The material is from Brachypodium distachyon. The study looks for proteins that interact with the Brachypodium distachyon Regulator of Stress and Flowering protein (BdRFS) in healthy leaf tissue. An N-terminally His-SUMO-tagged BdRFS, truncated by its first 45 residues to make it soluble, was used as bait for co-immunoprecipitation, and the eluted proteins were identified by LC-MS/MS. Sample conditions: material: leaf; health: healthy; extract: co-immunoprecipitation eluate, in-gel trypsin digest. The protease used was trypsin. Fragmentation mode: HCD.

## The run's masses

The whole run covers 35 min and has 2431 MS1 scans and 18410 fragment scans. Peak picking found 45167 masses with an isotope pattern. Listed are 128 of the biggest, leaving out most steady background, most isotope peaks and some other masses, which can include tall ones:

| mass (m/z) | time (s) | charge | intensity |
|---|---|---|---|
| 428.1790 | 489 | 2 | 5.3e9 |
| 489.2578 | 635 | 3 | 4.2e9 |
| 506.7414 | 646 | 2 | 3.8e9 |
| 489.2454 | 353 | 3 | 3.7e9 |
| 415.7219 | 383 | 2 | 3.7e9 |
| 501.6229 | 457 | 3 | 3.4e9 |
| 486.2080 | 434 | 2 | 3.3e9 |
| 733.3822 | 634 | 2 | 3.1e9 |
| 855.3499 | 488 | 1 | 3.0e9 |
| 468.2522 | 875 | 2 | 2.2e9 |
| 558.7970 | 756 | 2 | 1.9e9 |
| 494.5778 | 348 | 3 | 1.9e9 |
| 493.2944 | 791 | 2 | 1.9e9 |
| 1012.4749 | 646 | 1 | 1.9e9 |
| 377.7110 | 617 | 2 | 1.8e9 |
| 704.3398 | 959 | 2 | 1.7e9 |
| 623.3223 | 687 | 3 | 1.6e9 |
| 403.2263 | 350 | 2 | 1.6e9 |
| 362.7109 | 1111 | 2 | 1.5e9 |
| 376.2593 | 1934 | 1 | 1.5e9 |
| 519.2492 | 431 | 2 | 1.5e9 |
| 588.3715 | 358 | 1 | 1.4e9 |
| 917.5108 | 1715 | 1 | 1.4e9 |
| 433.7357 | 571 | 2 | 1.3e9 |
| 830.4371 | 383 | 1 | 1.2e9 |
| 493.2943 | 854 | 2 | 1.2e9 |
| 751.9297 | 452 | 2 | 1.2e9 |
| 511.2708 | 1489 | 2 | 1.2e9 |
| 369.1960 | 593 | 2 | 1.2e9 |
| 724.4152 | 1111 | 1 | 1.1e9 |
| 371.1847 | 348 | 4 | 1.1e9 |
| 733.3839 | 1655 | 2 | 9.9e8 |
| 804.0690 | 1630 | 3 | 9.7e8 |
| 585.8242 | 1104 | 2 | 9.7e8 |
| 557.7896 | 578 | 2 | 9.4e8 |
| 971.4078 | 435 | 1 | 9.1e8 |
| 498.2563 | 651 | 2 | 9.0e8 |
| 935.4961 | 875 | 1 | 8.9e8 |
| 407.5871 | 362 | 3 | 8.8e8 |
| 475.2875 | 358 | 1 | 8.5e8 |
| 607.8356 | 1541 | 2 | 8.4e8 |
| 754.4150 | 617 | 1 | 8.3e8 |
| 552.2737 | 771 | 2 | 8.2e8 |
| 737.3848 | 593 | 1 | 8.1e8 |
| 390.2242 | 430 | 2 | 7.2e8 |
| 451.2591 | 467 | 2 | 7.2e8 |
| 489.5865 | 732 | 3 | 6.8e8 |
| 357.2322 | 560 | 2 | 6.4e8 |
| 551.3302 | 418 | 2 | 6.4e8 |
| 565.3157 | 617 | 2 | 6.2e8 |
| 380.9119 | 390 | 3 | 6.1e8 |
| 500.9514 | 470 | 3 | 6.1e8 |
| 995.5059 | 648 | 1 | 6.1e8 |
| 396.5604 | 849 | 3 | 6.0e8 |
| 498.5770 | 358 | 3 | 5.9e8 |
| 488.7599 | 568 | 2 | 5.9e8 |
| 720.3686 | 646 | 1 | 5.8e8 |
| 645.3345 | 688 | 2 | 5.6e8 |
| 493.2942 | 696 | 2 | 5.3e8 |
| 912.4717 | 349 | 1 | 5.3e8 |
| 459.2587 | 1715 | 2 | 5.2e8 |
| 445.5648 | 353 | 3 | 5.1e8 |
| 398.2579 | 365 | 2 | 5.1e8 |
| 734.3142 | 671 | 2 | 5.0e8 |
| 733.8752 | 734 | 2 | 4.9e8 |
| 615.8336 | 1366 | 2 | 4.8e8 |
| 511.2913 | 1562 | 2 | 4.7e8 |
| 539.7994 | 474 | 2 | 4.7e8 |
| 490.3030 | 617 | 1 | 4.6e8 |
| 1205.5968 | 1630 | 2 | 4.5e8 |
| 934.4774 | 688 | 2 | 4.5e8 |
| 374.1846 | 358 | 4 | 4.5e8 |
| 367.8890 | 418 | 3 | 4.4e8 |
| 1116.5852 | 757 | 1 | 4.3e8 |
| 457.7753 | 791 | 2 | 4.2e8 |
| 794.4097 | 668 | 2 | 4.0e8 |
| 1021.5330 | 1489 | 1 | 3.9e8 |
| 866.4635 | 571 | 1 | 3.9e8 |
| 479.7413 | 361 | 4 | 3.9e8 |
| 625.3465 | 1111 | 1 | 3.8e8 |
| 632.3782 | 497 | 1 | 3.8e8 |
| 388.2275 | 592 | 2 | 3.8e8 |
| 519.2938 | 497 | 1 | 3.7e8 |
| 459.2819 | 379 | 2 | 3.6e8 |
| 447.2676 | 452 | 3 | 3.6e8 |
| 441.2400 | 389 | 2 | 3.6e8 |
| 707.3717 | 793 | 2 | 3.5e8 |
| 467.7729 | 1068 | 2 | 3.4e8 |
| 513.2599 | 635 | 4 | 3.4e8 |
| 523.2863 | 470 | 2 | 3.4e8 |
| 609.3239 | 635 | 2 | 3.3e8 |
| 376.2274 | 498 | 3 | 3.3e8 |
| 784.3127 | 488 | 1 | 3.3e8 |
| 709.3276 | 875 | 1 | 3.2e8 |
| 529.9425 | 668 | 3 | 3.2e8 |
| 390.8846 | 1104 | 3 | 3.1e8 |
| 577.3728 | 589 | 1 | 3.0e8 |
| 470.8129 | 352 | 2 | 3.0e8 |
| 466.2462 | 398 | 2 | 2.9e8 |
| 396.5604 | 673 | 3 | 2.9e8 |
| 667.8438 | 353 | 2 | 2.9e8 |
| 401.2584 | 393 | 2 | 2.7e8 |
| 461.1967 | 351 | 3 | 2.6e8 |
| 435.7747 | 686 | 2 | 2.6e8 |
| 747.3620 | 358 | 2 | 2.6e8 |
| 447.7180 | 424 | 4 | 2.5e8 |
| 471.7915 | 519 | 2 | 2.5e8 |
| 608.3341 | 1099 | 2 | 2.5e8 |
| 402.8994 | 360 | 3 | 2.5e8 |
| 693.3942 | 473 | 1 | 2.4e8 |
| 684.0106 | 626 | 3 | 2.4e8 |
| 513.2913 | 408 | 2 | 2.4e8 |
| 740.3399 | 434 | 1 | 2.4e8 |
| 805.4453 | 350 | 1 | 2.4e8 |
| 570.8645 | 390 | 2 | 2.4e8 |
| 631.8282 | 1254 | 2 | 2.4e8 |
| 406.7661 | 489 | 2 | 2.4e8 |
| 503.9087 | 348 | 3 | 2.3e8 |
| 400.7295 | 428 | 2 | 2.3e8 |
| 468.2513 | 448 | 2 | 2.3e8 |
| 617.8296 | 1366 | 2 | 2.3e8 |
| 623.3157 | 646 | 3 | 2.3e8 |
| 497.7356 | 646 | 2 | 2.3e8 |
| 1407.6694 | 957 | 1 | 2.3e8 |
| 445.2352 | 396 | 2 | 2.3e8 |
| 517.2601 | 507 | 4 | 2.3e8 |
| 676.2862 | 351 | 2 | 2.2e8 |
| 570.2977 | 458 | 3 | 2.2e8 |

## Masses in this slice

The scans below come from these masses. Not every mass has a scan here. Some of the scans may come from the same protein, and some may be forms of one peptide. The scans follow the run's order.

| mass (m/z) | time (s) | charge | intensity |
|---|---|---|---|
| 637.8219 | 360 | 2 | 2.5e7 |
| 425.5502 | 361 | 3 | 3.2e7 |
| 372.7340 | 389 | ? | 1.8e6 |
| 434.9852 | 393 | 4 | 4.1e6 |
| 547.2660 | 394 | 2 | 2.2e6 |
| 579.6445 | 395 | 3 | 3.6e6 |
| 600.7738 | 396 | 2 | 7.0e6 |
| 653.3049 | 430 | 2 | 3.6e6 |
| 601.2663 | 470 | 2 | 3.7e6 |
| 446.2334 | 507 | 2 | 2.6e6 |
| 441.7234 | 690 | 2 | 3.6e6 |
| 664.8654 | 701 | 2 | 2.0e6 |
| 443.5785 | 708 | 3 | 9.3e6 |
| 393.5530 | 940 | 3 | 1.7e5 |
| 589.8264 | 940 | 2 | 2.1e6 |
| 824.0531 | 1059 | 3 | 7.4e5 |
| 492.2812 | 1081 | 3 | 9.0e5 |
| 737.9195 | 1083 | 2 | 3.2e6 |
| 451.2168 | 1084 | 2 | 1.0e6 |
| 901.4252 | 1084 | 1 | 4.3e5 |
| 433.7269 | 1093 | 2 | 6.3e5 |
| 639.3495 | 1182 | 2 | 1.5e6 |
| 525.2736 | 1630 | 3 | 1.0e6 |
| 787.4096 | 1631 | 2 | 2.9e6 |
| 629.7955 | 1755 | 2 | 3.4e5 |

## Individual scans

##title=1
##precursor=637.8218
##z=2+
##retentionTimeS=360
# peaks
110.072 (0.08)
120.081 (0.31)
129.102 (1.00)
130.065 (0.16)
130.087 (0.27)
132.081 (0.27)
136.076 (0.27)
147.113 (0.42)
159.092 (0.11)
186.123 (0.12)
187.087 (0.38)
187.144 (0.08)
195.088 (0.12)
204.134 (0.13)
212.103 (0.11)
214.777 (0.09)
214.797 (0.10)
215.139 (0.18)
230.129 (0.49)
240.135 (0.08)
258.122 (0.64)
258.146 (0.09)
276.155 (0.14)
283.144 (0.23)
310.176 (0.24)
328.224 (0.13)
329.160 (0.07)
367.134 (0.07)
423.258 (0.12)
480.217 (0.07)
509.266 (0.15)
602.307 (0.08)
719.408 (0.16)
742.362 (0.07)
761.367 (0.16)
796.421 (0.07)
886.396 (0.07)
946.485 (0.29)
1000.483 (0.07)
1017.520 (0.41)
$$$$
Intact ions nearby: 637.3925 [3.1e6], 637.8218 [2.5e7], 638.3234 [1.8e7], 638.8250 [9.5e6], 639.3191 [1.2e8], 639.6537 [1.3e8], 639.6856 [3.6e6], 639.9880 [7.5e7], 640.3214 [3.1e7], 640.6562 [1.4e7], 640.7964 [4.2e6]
Top hit: AWAGKEENIEK
Estimated confidence: secure
Other candidates: -
Peak assignments: 129.102 is y1-H2O | 130.087 is y1-NH3 | 147.113 is y1 | 159.092 is Imm-W | 186.123 is internal GK | 230.129 is a2 | 258.122 is b2 | 258.146 is y2-H2O | 276.155 is y2 | 329.160 is b3 | 509.266 is y9 2+ | 602.307 is y10 2+ | 761.367 is y6 | 886.396 is b8 | 946.485 is y8 | 1017.520 is y9

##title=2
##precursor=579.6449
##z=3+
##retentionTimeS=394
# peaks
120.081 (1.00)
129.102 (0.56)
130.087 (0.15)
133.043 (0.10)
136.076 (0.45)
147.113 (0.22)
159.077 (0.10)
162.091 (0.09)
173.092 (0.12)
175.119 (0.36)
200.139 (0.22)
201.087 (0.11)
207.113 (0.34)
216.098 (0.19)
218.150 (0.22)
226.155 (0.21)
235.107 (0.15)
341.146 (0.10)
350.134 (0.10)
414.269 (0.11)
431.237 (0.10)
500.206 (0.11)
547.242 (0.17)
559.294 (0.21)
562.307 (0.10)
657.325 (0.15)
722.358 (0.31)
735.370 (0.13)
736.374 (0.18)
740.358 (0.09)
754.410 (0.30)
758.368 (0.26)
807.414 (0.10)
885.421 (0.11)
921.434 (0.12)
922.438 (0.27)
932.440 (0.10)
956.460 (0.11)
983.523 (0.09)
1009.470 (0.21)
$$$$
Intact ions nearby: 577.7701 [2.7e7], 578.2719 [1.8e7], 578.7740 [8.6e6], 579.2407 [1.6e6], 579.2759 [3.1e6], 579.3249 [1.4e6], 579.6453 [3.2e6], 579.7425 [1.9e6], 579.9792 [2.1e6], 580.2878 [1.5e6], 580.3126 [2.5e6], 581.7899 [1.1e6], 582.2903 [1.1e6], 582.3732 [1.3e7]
Top hit: EERLETPKPNEPVAK
Estimated confidence: probable
Other candidates: -
Peak assignments: 129.102 is y1-H2O | 130.087 is y1-NH3 | 147.113 is y1 | 200.139 is y2-H2O | 218.150 is y2 | 414.269 is y4 | 657.325 is b5 | 740.358 is b6-H2O | 754.410 is y7 | 758.368 is b6 | 983.523 is b8

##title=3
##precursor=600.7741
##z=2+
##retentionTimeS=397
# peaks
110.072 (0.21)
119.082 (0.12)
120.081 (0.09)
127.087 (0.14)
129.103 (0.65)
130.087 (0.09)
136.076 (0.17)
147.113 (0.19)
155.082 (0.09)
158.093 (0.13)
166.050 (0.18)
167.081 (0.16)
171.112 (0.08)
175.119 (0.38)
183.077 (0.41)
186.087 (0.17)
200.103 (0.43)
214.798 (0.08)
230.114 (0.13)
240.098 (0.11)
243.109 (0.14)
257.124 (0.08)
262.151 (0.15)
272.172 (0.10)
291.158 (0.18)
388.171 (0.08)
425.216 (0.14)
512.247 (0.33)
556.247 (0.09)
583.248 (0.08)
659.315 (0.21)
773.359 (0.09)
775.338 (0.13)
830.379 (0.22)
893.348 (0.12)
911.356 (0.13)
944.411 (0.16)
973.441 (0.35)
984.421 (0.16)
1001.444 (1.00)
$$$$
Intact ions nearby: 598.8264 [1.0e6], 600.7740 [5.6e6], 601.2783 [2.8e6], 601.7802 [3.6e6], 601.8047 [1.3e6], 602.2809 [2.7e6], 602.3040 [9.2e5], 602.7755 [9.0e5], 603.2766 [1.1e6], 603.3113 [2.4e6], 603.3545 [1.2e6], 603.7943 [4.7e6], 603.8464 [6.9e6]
Top hit: AQGNGNFSYSR
Estimated confidence: secure
Other candidates: -
Peak assignments: 120.081 is Imm-F | 136.076 is Imm-Y | 158.093 is y1-NH3 | 175.119 is y1 | 183.077 is b2-NH3 | 186.087 is internal QG | 200.103 is b2 | 240.098 is b3-NH3 | 257.124 is b3 | 262.151 is y2 | 425.216 is y3 | 512.247 is y4 | 556.247 is y10-H2O 2+ | 659.315 is y5 | 773.359 is y6 | 830.379 is y7 | 984.421 is y9-NH3 | 1001.444 is y9

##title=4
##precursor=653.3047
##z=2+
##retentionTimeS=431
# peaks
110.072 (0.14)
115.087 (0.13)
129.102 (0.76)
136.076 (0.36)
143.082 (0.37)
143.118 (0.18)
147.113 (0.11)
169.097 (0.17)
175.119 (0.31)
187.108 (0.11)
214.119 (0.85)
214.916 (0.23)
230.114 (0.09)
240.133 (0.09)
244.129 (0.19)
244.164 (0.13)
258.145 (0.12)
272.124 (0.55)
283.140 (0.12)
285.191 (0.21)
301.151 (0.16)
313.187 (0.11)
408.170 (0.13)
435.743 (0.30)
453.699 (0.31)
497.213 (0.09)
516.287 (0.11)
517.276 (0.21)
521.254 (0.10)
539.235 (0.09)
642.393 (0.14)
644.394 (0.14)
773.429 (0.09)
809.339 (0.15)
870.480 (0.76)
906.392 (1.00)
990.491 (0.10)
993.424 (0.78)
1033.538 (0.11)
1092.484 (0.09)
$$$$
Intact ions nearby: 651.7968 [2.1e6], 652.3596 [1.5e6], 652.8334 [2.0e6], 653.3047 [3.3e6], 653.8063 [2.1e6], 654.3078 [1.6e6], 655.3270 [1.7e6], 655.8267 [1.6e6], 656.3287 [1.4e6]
Top hit: AAAVSPGC[Carbamidomethyl]C[Carbamidomethyl]SGIR
Estimated confidence: secure
Other candidates: -
Peak assignments: 115.087 is a2 | 143.082 is b2 | 169.097 is internal VS-H2O | 175.119 is y1 | 187.108 is internal VS | 214.119 is b3 | 240.133 is internal AVS-H2O | 258.145 is internal AVS | 285.191 is a4 | 313.187 is b4 | 453.699 is y8 2+ | 497.213 is y9 2+ | 809.339 is y7 | 906.392 is y8 | 993.424 is y9 | 1092.484 is y10

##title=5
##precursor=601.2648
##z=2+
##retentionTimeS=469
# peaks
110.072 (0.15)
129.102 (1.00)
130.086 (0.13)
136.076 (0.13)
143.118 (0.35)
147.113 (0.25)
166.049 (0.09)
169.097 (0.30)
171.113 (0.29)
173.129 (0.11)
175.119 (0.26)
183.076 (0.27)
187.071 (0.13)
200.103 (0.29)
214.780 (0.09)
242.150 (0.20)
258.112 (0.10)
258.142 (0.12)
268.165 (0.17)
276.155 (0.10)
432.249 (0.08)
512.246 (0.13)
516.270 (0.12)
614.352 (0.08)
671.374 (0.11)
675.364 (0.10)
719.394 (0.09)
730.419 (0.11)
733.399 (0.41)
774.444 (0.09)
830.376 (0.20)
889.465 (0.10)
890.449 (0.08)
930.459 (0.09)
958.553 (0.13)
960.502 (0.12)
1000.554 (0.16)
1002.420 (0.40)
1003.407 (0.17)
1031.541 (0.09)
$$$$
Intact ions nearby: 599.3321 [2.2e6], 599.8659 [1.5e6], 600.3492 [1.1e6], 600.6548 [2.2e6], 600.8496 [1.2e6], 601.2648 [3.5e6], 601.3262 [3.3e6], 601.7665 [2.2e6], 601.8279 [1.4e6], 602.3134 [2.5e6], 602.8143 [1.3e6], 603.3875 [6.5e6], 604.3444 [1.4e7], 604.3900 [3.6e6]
Relative to scan 3, the neutral mass is about 0.98 Da heavier. Recurring here: scan 3's b2, y1, y4 and y7. Moved by the same mass: that scan's y9 to 1002.420.
Top hit: AQGN[Deamidated]GNFSYSR
Estimated confidence: favoured
Other candidates: -
Peak assignments: 136.076 is Imm-Y | 175.119 is y1 | 183.076 is b2-NH3 | 200.103 is b2 | 512.246 is y4 | 830.376 is y7 | 1002.420 is y9

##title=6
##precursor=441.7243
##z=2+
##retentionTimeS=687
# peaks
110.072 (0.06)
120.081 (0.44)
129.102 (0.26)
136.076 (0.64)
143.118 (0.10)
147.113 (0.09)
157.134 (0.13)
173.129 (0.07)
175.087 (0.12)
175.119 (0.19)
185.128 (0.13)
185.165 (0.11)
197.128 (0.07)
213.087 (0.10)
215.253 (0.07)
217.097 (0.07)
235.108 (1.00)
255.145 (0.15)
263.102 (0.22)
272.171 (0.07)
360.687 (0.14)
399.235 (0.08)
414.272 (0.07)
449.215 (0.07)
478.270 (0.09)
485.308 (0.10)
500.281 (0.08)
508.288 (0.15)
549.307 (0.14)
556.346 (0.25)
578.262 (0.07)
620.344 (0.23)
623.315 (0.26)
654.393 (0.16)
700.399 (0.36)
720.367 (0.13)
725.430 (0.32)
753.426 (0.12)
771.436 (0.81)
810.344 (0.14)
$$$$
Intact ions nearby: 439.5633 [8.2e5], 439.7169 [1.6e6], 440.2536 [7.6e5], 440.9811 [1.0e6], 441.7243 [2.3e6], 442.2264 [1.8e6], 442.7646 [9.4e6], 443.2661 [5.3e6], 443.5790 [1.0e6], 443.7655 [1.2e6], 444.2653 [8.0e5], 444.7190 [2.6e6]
Top hit: DFAAAM[Oxidation]IK
Estimated confidence: secure
Other candidates: -
Peak assignments: 120.081 is Imm-F | 129.102 is y1-H2O | 147.113 is y1 | 235.108 is a2 | 263.102 is b2 | 414.272 is y4-CH4SO | 478.270 is y4 | 485.308 is y5-CH4SO | 549.307 is y5 | 556.346 is y6-CH4SO | 620.344 is y6

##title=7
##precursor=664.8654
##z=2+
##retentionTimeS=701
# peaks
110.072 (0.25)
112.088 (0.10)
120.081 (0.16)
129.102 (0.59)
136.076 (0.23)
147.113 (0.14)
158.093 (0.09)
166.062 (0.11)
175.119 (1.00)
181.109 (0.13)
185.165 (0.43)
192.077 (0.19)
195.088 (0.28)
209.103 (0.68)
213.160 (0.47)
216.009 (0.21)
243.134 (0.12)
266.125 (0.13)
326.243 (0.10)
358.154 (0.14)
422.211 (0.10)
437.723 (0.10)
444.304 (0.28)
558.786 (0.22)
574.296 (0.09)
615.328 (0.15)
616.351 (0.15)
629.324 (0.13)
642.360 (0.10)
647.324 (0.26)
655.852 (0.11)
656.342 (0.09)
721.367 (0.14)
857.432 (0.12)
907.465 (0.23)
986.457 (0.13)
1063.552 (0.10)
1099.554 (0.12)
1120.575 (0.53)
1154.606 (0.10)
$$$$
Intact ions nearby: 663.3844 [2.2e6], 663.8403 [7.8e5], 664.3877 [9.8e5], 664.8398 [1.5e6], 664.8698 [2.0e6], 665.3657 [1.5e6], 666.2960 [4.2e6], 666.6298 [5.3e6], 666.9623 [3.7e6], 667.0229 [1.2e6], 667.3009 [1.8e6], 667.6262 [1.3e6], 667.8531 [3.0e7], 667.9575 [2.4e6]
Top hit: VLLEEEGDLRR
Estimated confidence: secure
Other candidates: -
Peak assignments: 112.088 is Imm-R-NH3 | 158.093 is y1-NH3 | 175.119 is y1 | 185.165 is a2 | 213.160 is b2 | 243.134 is internal LE | 326.243 is b3 | 437.723 is y7 2+ | 444.304 is y3 | 558.786 is y9 2+ | 615.328 is y10 2+ | 616.351 is y5 | 655.852 is parent-H2O 2+ | 986.457 is y8-NH3 | 1154.606 is b10

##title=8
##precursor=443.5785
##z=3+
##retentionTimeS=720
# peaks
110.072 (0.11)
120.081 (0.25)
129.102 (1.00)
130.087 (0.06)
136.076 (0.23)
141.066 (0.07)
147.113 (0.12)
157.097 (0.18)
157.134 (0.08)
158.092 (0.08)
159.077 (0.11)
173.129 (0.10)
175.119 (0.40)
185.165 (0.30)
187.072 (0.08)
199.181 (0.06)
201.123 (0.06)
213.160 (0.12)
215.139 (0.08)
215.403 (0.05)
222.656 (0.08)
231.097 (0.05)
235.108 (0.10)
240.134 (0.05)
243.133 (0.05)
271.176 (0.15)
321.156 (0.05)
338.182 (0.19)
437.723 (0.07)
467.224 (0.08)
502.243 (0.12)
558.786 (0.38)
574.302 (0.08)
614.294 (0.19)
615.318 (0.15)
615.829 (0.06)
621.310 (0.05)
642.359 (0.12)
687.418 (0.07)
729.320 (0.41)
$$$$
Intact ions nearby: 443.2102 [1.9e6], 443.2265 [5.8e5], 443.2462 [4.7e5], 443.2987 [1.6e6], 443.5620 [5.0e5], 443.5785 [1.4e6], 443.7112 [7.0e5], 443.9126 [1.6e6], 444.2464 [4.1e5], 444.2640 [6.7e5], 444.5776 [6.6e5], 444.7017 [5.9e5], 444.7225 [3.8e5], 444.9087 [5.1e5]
Same neutral mass as scan 7, in a different charge state and at about the same time. Recurring here: that scan's b2, y1, y7 2+ and y9 2+.
Top hit: VLLEEEGDLRR
Estimated confidence: secure
Other candidates: -
Peak assignments: 158.092 is y1-NH3 | 175.119 is y1 | 185.165 is a2 | 213.160 is b2 | 222.656 is y3 2+ | 437.723 is y7 2+ | 502.243 is y8 2+ | 558.786 is y9 2+

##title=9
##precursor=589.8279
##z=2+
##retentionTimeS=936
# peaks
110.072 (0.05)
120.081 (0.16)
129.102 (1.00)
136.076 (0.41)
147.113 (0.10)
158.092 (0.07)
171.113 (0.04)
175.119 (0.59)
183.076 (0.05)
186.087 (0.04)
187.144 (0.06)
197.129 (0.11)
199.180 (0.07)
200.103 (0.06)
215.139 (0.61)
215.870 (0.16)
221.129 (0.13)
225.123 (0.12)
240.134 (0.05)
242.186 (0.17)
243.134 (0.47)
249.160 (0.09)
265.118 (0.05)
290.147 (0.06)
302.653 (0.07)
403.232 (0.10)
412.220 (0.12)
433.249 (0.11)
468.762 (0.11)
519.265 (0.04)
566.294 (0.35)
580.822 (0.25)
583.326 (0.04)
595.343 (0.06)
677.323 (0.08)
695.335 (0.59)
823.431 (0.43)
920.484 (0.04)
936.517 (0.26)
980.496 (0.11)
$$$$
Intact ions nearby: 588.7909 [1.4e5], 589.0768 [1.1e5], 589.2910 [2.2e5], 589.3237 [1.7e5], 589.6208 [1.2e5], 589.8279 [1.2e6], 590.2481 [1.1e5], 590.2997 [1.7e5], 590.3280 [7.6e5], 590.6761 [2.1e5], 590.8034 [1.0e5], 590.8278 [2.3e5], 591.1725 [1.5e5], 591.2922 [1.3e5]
Top hit: ELLKEYIDR
Estimated confidence: secure
Other candidates: -
Peak assignments: 136.076 is Imm-Y | 158.092 is y1-NH3 | 175.119 is y1 | 215.139 is a2 | 225.123 is b2-H2O | 242.186 is internal LK | 243.134 is b2 | 290.147 is y2 | 403.232 is y3 | 412.220 is y6 2+ | 468.762 is y7 2+ | 566.294 is y4 | 580.822 is parent-H2O 2+ | 595.343 is b5-H2O | 677.323 is y5-H2O | 695.335 is y5 | 823.431 is y6 | 936.517 is y7

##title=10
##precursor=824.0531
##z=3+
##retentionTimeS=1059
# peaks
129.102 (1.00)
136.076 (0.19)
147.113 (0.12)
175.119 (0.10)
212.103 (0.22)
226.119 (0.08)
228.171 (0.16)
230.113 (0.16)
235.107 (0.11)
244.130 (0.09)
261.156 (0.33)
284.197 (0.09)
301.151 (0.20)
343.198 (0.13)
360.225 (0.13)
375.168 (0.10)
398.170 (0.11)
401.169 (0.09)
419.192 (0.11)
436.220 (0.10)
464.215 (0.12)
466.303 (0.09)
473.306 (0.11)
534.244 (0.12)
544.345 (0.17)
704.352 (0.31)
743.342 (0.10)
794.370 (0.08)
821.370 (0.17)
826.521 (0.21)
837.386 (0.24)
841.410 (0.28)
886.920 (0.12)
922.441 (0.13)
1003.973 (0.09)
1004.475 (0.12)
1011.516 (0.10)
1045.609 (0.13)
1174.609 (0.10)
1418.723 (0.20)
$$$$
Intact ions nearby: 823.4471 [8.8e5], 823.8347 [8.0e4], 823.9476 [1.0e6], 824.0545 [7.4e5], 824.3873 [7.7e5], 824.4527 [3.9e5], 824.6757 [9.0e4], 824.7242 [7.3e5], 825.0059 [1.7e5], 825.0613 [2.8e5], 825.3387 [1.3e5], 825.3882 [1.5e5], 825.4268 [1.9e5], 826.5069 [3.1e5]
Top hit: ASAAYYAVSTSGSGADAVHGLAQC[Carbamidomethyl]R
Estimated confidence: secure
Other candidates: -
Peak assignments: 136.076 is Imm-Y | 175.119 is y1 | 212.103 is b3-H2O | 230.113 is b3 | 301.151 is b4 | 398.170 is internal AYY | 436.220 is a5 | 464.215 is b5 | 534.244 is y4 | 704.352 is y6 | 743.342 is y15 2+ | 837.386 is y17 2+ | 841.410 is y7 | 886.920 is y18 2+ | 922.441 is y19 2+ | 1003.973 is y20 2+ | 1004.475 is b22 2+ | 1011.516 is y9
Looks chimeric with: VKDEEGYPAIALVNK [z=2] - 147.113 is y1 | 228.171 is b2 | 261.156 is y2 | 343.198 is b3 | 360.225 is y3 | 473.306 is y4 | 544.345 is y5 | 821.370 is b7 | 1045.609 is y10 | 1418.723 is y13

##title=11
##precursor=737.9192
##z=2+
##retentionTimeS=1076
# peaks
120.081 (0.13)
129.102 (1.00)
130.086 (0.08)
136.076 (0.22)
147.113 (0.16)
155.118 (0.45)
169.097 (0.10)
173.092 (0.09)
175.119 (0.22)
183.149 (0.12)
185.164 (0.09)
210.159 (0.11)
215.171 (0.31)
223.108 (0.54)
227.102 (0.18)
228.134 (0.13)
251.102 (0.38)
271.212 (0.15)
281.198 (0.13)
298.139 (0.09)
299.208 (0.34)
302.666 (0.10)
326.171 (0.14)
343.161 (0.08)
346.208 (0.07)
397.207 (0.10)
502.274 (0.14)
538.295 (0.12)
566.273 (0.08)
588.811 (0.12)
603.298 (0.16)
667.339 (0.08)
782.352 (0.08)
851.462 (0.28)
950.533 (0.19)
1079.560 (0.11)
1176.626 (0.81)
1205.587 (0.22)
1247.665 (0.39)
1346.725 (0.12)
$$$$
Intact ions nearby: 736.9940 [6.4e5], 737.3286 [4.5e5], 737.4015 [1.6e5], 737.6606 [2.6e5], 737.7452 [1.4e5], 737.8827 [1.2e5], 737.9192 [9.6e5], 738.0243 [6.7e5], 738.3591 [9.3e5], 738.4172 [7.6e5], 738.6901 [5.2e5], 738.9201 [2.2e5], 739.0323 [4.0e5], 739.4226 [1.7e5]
Top hit: KVAPEVIAEYTVR
Estimated confidence: secure
Other candidates: -
Peak assignments: 136.076 is Imm-Y | 169.097 is internal AP | 175.119 is y1 | 210.159 is b2-H2O | 227.102 is internal PE | 271.212 is a3 | 281.198 is b3-H2O | 298.139 is internal APE | 299.208 is b3 | 326.171 is internal PEV | 397.207 is internal VAPE | 538.295 is y4 | 588.811 is y10 2+ | 667.339 is y5 | 851.462 is y7 | 950.533 is y8 | 1079.560 is y9 | 1176.626 is y10 | 1247.665 is y11 | 1346.725 is y12

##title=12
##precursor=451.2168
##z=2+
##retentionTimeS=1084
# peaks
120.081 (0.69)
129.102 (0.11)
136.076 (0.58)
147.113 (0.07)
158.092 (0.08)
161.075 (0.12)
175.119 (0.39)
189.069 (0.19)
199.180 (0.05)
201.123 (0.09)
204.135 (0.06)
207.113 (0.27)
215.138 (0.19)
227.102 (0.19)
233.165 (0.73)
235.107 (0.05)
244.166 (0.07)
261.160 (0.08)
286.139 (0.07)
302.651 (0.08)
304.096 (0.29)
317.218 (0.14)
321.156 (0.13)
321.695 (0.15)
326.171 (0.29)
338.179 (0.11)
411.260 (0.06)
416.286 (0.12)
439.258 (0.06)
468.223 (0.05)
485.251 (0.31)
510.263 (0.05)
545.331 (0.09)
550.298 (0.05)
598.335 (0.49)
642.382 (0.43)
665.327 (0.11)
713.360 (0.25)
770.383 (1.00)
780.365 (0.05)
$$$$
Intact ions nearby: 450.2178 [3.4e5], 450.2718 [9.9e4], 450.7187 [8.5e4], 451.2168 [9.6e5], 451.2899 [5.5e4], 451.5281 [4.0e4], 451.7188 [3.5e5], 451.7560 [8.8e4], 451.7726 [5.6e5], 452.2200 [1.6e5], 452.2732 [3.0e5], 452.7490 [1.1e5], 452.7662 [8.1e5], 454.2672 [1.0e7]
Top hit: MGDLFYR
Estimated confidence: secure
Other candidates: -
Peak assignments: 120.081 is Imm-F | 136.076 is Imm-Y | 158.092 is y1-NH3 | 161.075 is a2 | 175.119 is y1 | 189.069 is b2 | 233.165 is internal LF-CO | 261.160 is internal LF | 286.139 is internal GDL | 304.096 is b3 | 321.156 is y2-NH3 | 338.179 is y2 | 468.223 is y3-NH3 | 485.251 is y3 | 598.335 is y4 | 713.360 is y5 | 770.383 is y6

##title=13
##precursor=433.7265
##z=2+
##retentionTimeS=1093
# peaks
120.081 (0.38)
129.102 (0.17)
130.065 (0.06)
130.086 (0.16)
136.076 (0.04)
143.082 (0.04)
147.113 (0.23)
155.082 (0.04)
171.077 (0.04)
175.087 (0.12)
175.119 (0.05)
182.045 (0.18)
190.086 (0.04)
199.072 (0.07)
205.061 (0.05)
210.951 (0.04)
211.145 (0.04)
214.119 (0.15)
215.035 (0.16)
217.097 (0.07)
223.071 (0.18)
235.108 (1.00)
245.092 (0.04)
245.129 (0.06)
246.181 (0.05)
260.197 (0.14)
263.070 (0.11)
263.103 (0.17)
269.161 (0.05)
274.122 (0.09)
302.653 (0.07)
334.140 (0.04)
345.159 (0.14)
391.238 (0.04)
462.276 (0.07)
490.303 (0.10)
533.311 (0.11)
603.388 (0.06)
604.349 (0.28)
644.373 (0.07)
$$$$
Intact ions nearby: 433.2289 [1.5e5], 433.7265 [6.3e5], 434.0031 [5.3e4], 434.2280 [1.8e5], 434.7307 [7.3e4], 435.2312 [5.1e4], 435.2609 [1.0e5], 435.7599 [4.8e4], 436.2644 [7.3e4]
Compared with scan 6, this peptide measures about 16.00 Da lighter. Recurring here: scan 6's b2 and y1. Moved by the same mass: scan 6's y4 to 462.276, y5 to 533.311, y6 to 604.349.
Top hit: DFAAAMIK
Estimated confidence: secure
Other candidates: -
Peak assignments: 120.081 is Imm-F | 129.102 is y1-H2O | 130.086 is y1-NH3 | 143.082 is internal AA | 147.113 is y1 | 214.119 is internal AAA | 235.108 is a2 | 245.092 is b2-H2O | 260.197 is y2 | 263.103 is b2 | 274.122 is internal AAM | 334.140 is b3 | 345.159 is internal AAAM | 391.238 is y3 | 462.276 is y4 | 533.311 is y5 | 604.349 is y6

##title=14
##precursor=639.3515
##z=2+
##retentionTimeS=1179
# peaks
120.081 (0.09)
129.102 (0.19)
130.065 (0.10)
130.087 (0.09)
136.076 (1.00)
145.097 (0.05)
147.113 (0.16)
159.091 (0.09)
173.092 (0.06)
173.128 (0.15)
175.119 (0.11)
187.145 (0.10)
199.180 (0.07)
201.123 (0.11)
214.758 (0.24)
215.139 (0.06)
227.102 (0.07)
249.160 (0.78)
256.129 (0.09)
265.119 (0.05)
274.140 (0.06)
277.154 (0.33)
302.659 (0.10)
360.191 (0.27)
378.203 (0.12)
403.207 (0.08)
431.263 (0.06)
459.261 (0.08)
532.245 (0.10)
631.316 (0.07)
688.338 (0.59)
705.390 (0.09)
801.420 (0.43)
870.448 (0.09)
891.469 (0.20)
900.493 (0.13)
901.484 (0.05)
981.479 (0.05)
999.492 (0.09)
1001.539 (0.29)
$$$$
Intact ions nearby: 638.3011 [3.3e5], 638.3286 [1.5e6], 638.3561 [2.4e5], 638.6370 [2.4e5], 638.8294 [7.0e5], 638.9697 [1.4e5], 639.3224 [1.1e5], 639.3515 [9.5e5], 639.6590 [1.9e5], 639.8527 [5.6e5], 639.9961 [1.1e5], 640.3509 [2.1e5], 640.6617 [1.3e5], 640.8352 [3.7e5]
Top hit: YLTVLGVENNR
Estimated confidence: secure
Other candidates: -
Peak assignments: 136.076 is Imm-Y | 173.128 is internal TV-CO | 175.119 is y1 | 187.145 is internal LT-CO | 201.123 is internal TV | 215.139 is internal LT | 249.160 is a2 | 277.154 is b2 | 360.191 is b3-H2O | 378.203 is b3 | 403.207 is y3 | 459.261 is b4-H2O | 532.245 is y4 | 631.316 is y5 | 688.338 is y6 | 801.420 is y7 | 900.493 is y8 | 1001.539 is y9

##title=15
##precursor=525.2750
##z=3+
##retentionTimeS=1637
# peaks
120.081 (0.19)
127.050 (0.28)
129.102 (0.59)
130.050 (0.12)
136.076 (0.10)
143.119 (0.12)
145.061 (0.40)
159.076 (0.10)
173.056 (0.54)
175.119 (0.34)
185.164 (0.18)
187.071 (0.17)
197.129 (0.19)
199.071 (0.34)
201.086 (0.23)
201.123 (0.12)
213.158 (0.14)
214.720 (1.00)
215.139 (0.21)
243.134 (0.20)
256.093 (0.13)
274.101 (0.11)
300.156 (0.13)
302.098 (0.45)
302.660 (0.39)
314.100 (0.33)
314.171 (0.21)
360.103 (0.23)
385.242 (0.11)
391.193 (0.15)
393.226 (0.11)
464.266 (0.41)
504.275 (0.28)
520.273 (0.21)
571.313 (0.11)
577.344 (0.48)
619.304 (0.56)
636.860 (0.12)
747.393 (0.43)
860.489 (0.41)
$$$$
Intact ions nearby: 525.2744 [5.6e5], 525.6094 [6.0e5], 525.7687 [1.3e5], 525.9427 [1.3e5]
Top hit: DGEIEAVLKDISER
Estimated confidence: secure
Other candidates: -
Peak assignments: 145.061 is a2 | 173.056 is b2 | 175.119 is y1 | 274.101 is a3 | 300.156 is internal GEI | 302.098 is b3 | 314.171 is internal IEA | 391.193 is y3 | 504.275 is y4 | 571.313 is y10-H2O 2+ | 619.304 is y5 | 636.860 is y11 2+ | 747.393 is y6 | 860.489 is y7

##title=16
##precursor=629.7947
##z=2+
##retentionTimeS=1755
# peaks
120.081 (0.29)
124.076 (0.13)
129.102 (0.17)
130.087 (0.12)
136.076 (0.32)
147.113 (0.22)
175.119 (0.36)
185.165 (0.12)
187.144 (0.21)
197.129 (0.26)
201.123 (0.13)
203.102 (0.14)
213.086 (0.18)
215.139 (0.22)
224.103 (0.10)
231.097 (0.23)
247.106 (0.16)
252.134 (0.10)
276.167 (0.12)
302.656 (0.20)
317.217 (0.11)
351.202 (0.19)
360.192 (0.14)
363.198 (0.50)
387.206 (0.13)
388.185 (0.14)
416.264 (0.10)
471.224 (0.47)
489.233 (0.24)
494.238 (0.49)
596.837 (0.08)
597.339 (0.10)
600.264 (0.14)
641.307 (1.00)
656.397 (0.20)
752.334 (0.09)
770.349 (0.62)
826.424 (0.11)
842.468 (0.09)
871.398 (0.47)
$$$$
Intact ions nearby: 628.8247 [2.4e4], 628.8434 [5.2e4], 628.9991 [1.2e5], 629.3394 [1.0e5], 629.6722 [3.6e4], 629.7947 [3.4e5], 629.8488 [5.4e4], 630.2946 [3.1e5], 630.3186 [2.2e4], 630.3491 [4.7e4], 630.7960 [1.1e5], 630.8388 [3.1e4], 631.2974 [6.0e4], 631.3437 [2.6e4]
Top hit: [Gln->pyro-Glu]-QYLTEFMSTR
Estimated confidence: secure
Other candidates: -
Peak assignments: 120.081 is Imm-F | 136.076 is Imm-Y | 175.119 is y1 | 187.144 is internal LT-CO | 197.129 is internal LT-H2O | 203.102 is internal TE-CO | 213.086 is internal TE-H2O | 215.139 is internal LT | 231.097 is internal TE | 247.106 is a2 | 276.167 is y2 | 360.192 is a3 | 363.198 is y3 | 388.185 is b3 | 471.224 is b4-H2O | 489.233 is b4 | 494.238 is y4 | 600.264 is b5-H2O | 641.307 is y5 | 752.334 is y6-H2O | 770.349 is y6 | 871.398 is y7

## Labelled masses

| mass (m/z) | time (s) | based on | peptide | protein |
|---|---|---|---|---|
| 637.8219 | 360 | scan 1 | AWAGKEENIEK | Fructose-bisphosphate aldolase (I1HUD0) |
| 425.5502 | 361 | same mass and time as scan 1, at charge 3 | AWAGKEENIEK | Fructose-bisphosphate aldolase (I1HUD0) |
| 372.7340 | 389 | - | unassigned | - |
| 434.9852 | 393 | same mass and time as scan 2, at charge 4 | EERLETPKPNEPVAK | Uncharacterized protein (I1GTI2) |
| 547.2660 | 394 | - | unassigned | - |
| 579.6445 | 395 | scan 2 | EERLETPKPNEPVAK | Uncharacterized protein (I1GTI2) |
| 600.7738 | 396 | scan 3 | AQGNGNFSYSR | Uncharacterized protein (I1GTI2) |
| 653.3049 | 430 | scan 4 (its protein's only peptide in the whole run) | AAAVSPGC[Carbamidomethyl]C[Carbamidomethyl]SGIR | Non-specific lipid-transfer protein (I1IV08) (rests on one peptide) |
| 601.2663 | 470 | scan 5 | AQGN[Deamidated]GNFSYSR (uncertain) | Uncharacterized protein (I1GTI2), if the peptide is right |
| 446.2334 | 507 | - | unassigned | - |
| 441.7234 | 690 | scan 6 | DFAAAM[Oxidation]IK | Peroxidase (I1GYF3) |
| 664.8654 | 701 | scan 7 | VLLEEEGDLRR | PsbP C-terminal domain-containing protein (I1IHH7) |
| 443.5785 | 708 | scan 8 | VLLEEEGDLRR | PsbP C-terminal domain-containing protein (I1IHH7) |
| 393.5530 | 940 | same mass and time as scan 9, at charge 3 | ELLKEYIDR | Uncharacterized protein (I1GTI2) |
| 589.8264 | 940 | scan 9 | ELLKEYIDR | Uncharacterized protein (I1GTI2) |
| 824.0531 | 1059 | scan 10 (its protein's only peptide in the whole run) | ASAAYYAVSTSGSGADAVHGLAQC[Carbamidomethyl]R | Gnk2-homologous domain-containing protein (I1HM92) (rests on one peptide) |
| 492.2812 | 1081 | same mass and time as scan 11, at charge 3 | KVAPEVIAEYTVR | Fructose-bisphosphate aldolase (I1HUD0) |
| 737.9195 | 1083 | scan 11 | KVAPEVIAEYTVR | Fructose-bisphosphate aldolase (I1HUD0) |
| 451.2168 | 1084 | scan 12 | MGDLFYR | V-type proton ATPase catalytic subunit A (I1GVU2) |
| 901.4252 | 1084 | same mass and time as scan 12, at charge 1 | MGDLFYR | V-type proton ATPase catalytic subunit A (I1GVU2) |
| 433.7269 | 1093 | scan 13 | DFAAAMIK | Peroxidase (I1GYF3) |
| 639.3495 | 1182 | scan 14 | YLTVLGVENNR | PsbP C-terminal domain-containing protein (I1IHH7) |
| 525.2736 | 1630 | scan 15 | DGEIEAVLKDISER | Uncharacterized protein (I1GTI2) |
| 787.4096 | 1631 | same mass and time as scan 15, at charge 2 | DGEIEAVLKDISER | Uncharacterized protein (I1GTI2) |
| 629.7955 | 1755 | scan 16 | [Gln->pyro-Glu]-QYLTEFMSTR | PsbP C-terminal domain-containing protein (I1IHH7) |

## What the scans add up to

- Scans 1 and 11: 2 peptides of Fructose-bisphosphate aldolase (LOC100825584, I1HUD0). These scans cover residues 237-249 and 307-317 of its 358 residues.
- Scans 2, 3, 9 and 15: 4 peptides of Uncharacterized protein (LOC100839581, I1GTI2). These scans cover residues 170-194, 248-256 and 262-276 of its 286 residues. Scan 5 may belong here too.
- Scans 7, 8, 14 and 16: 3 peptides of PsbP C-terminal domain-containing protein (LOC100835059, I1IHH7). These scans cover residues 159-168, 224-234 and 246-256 of its 268 residues.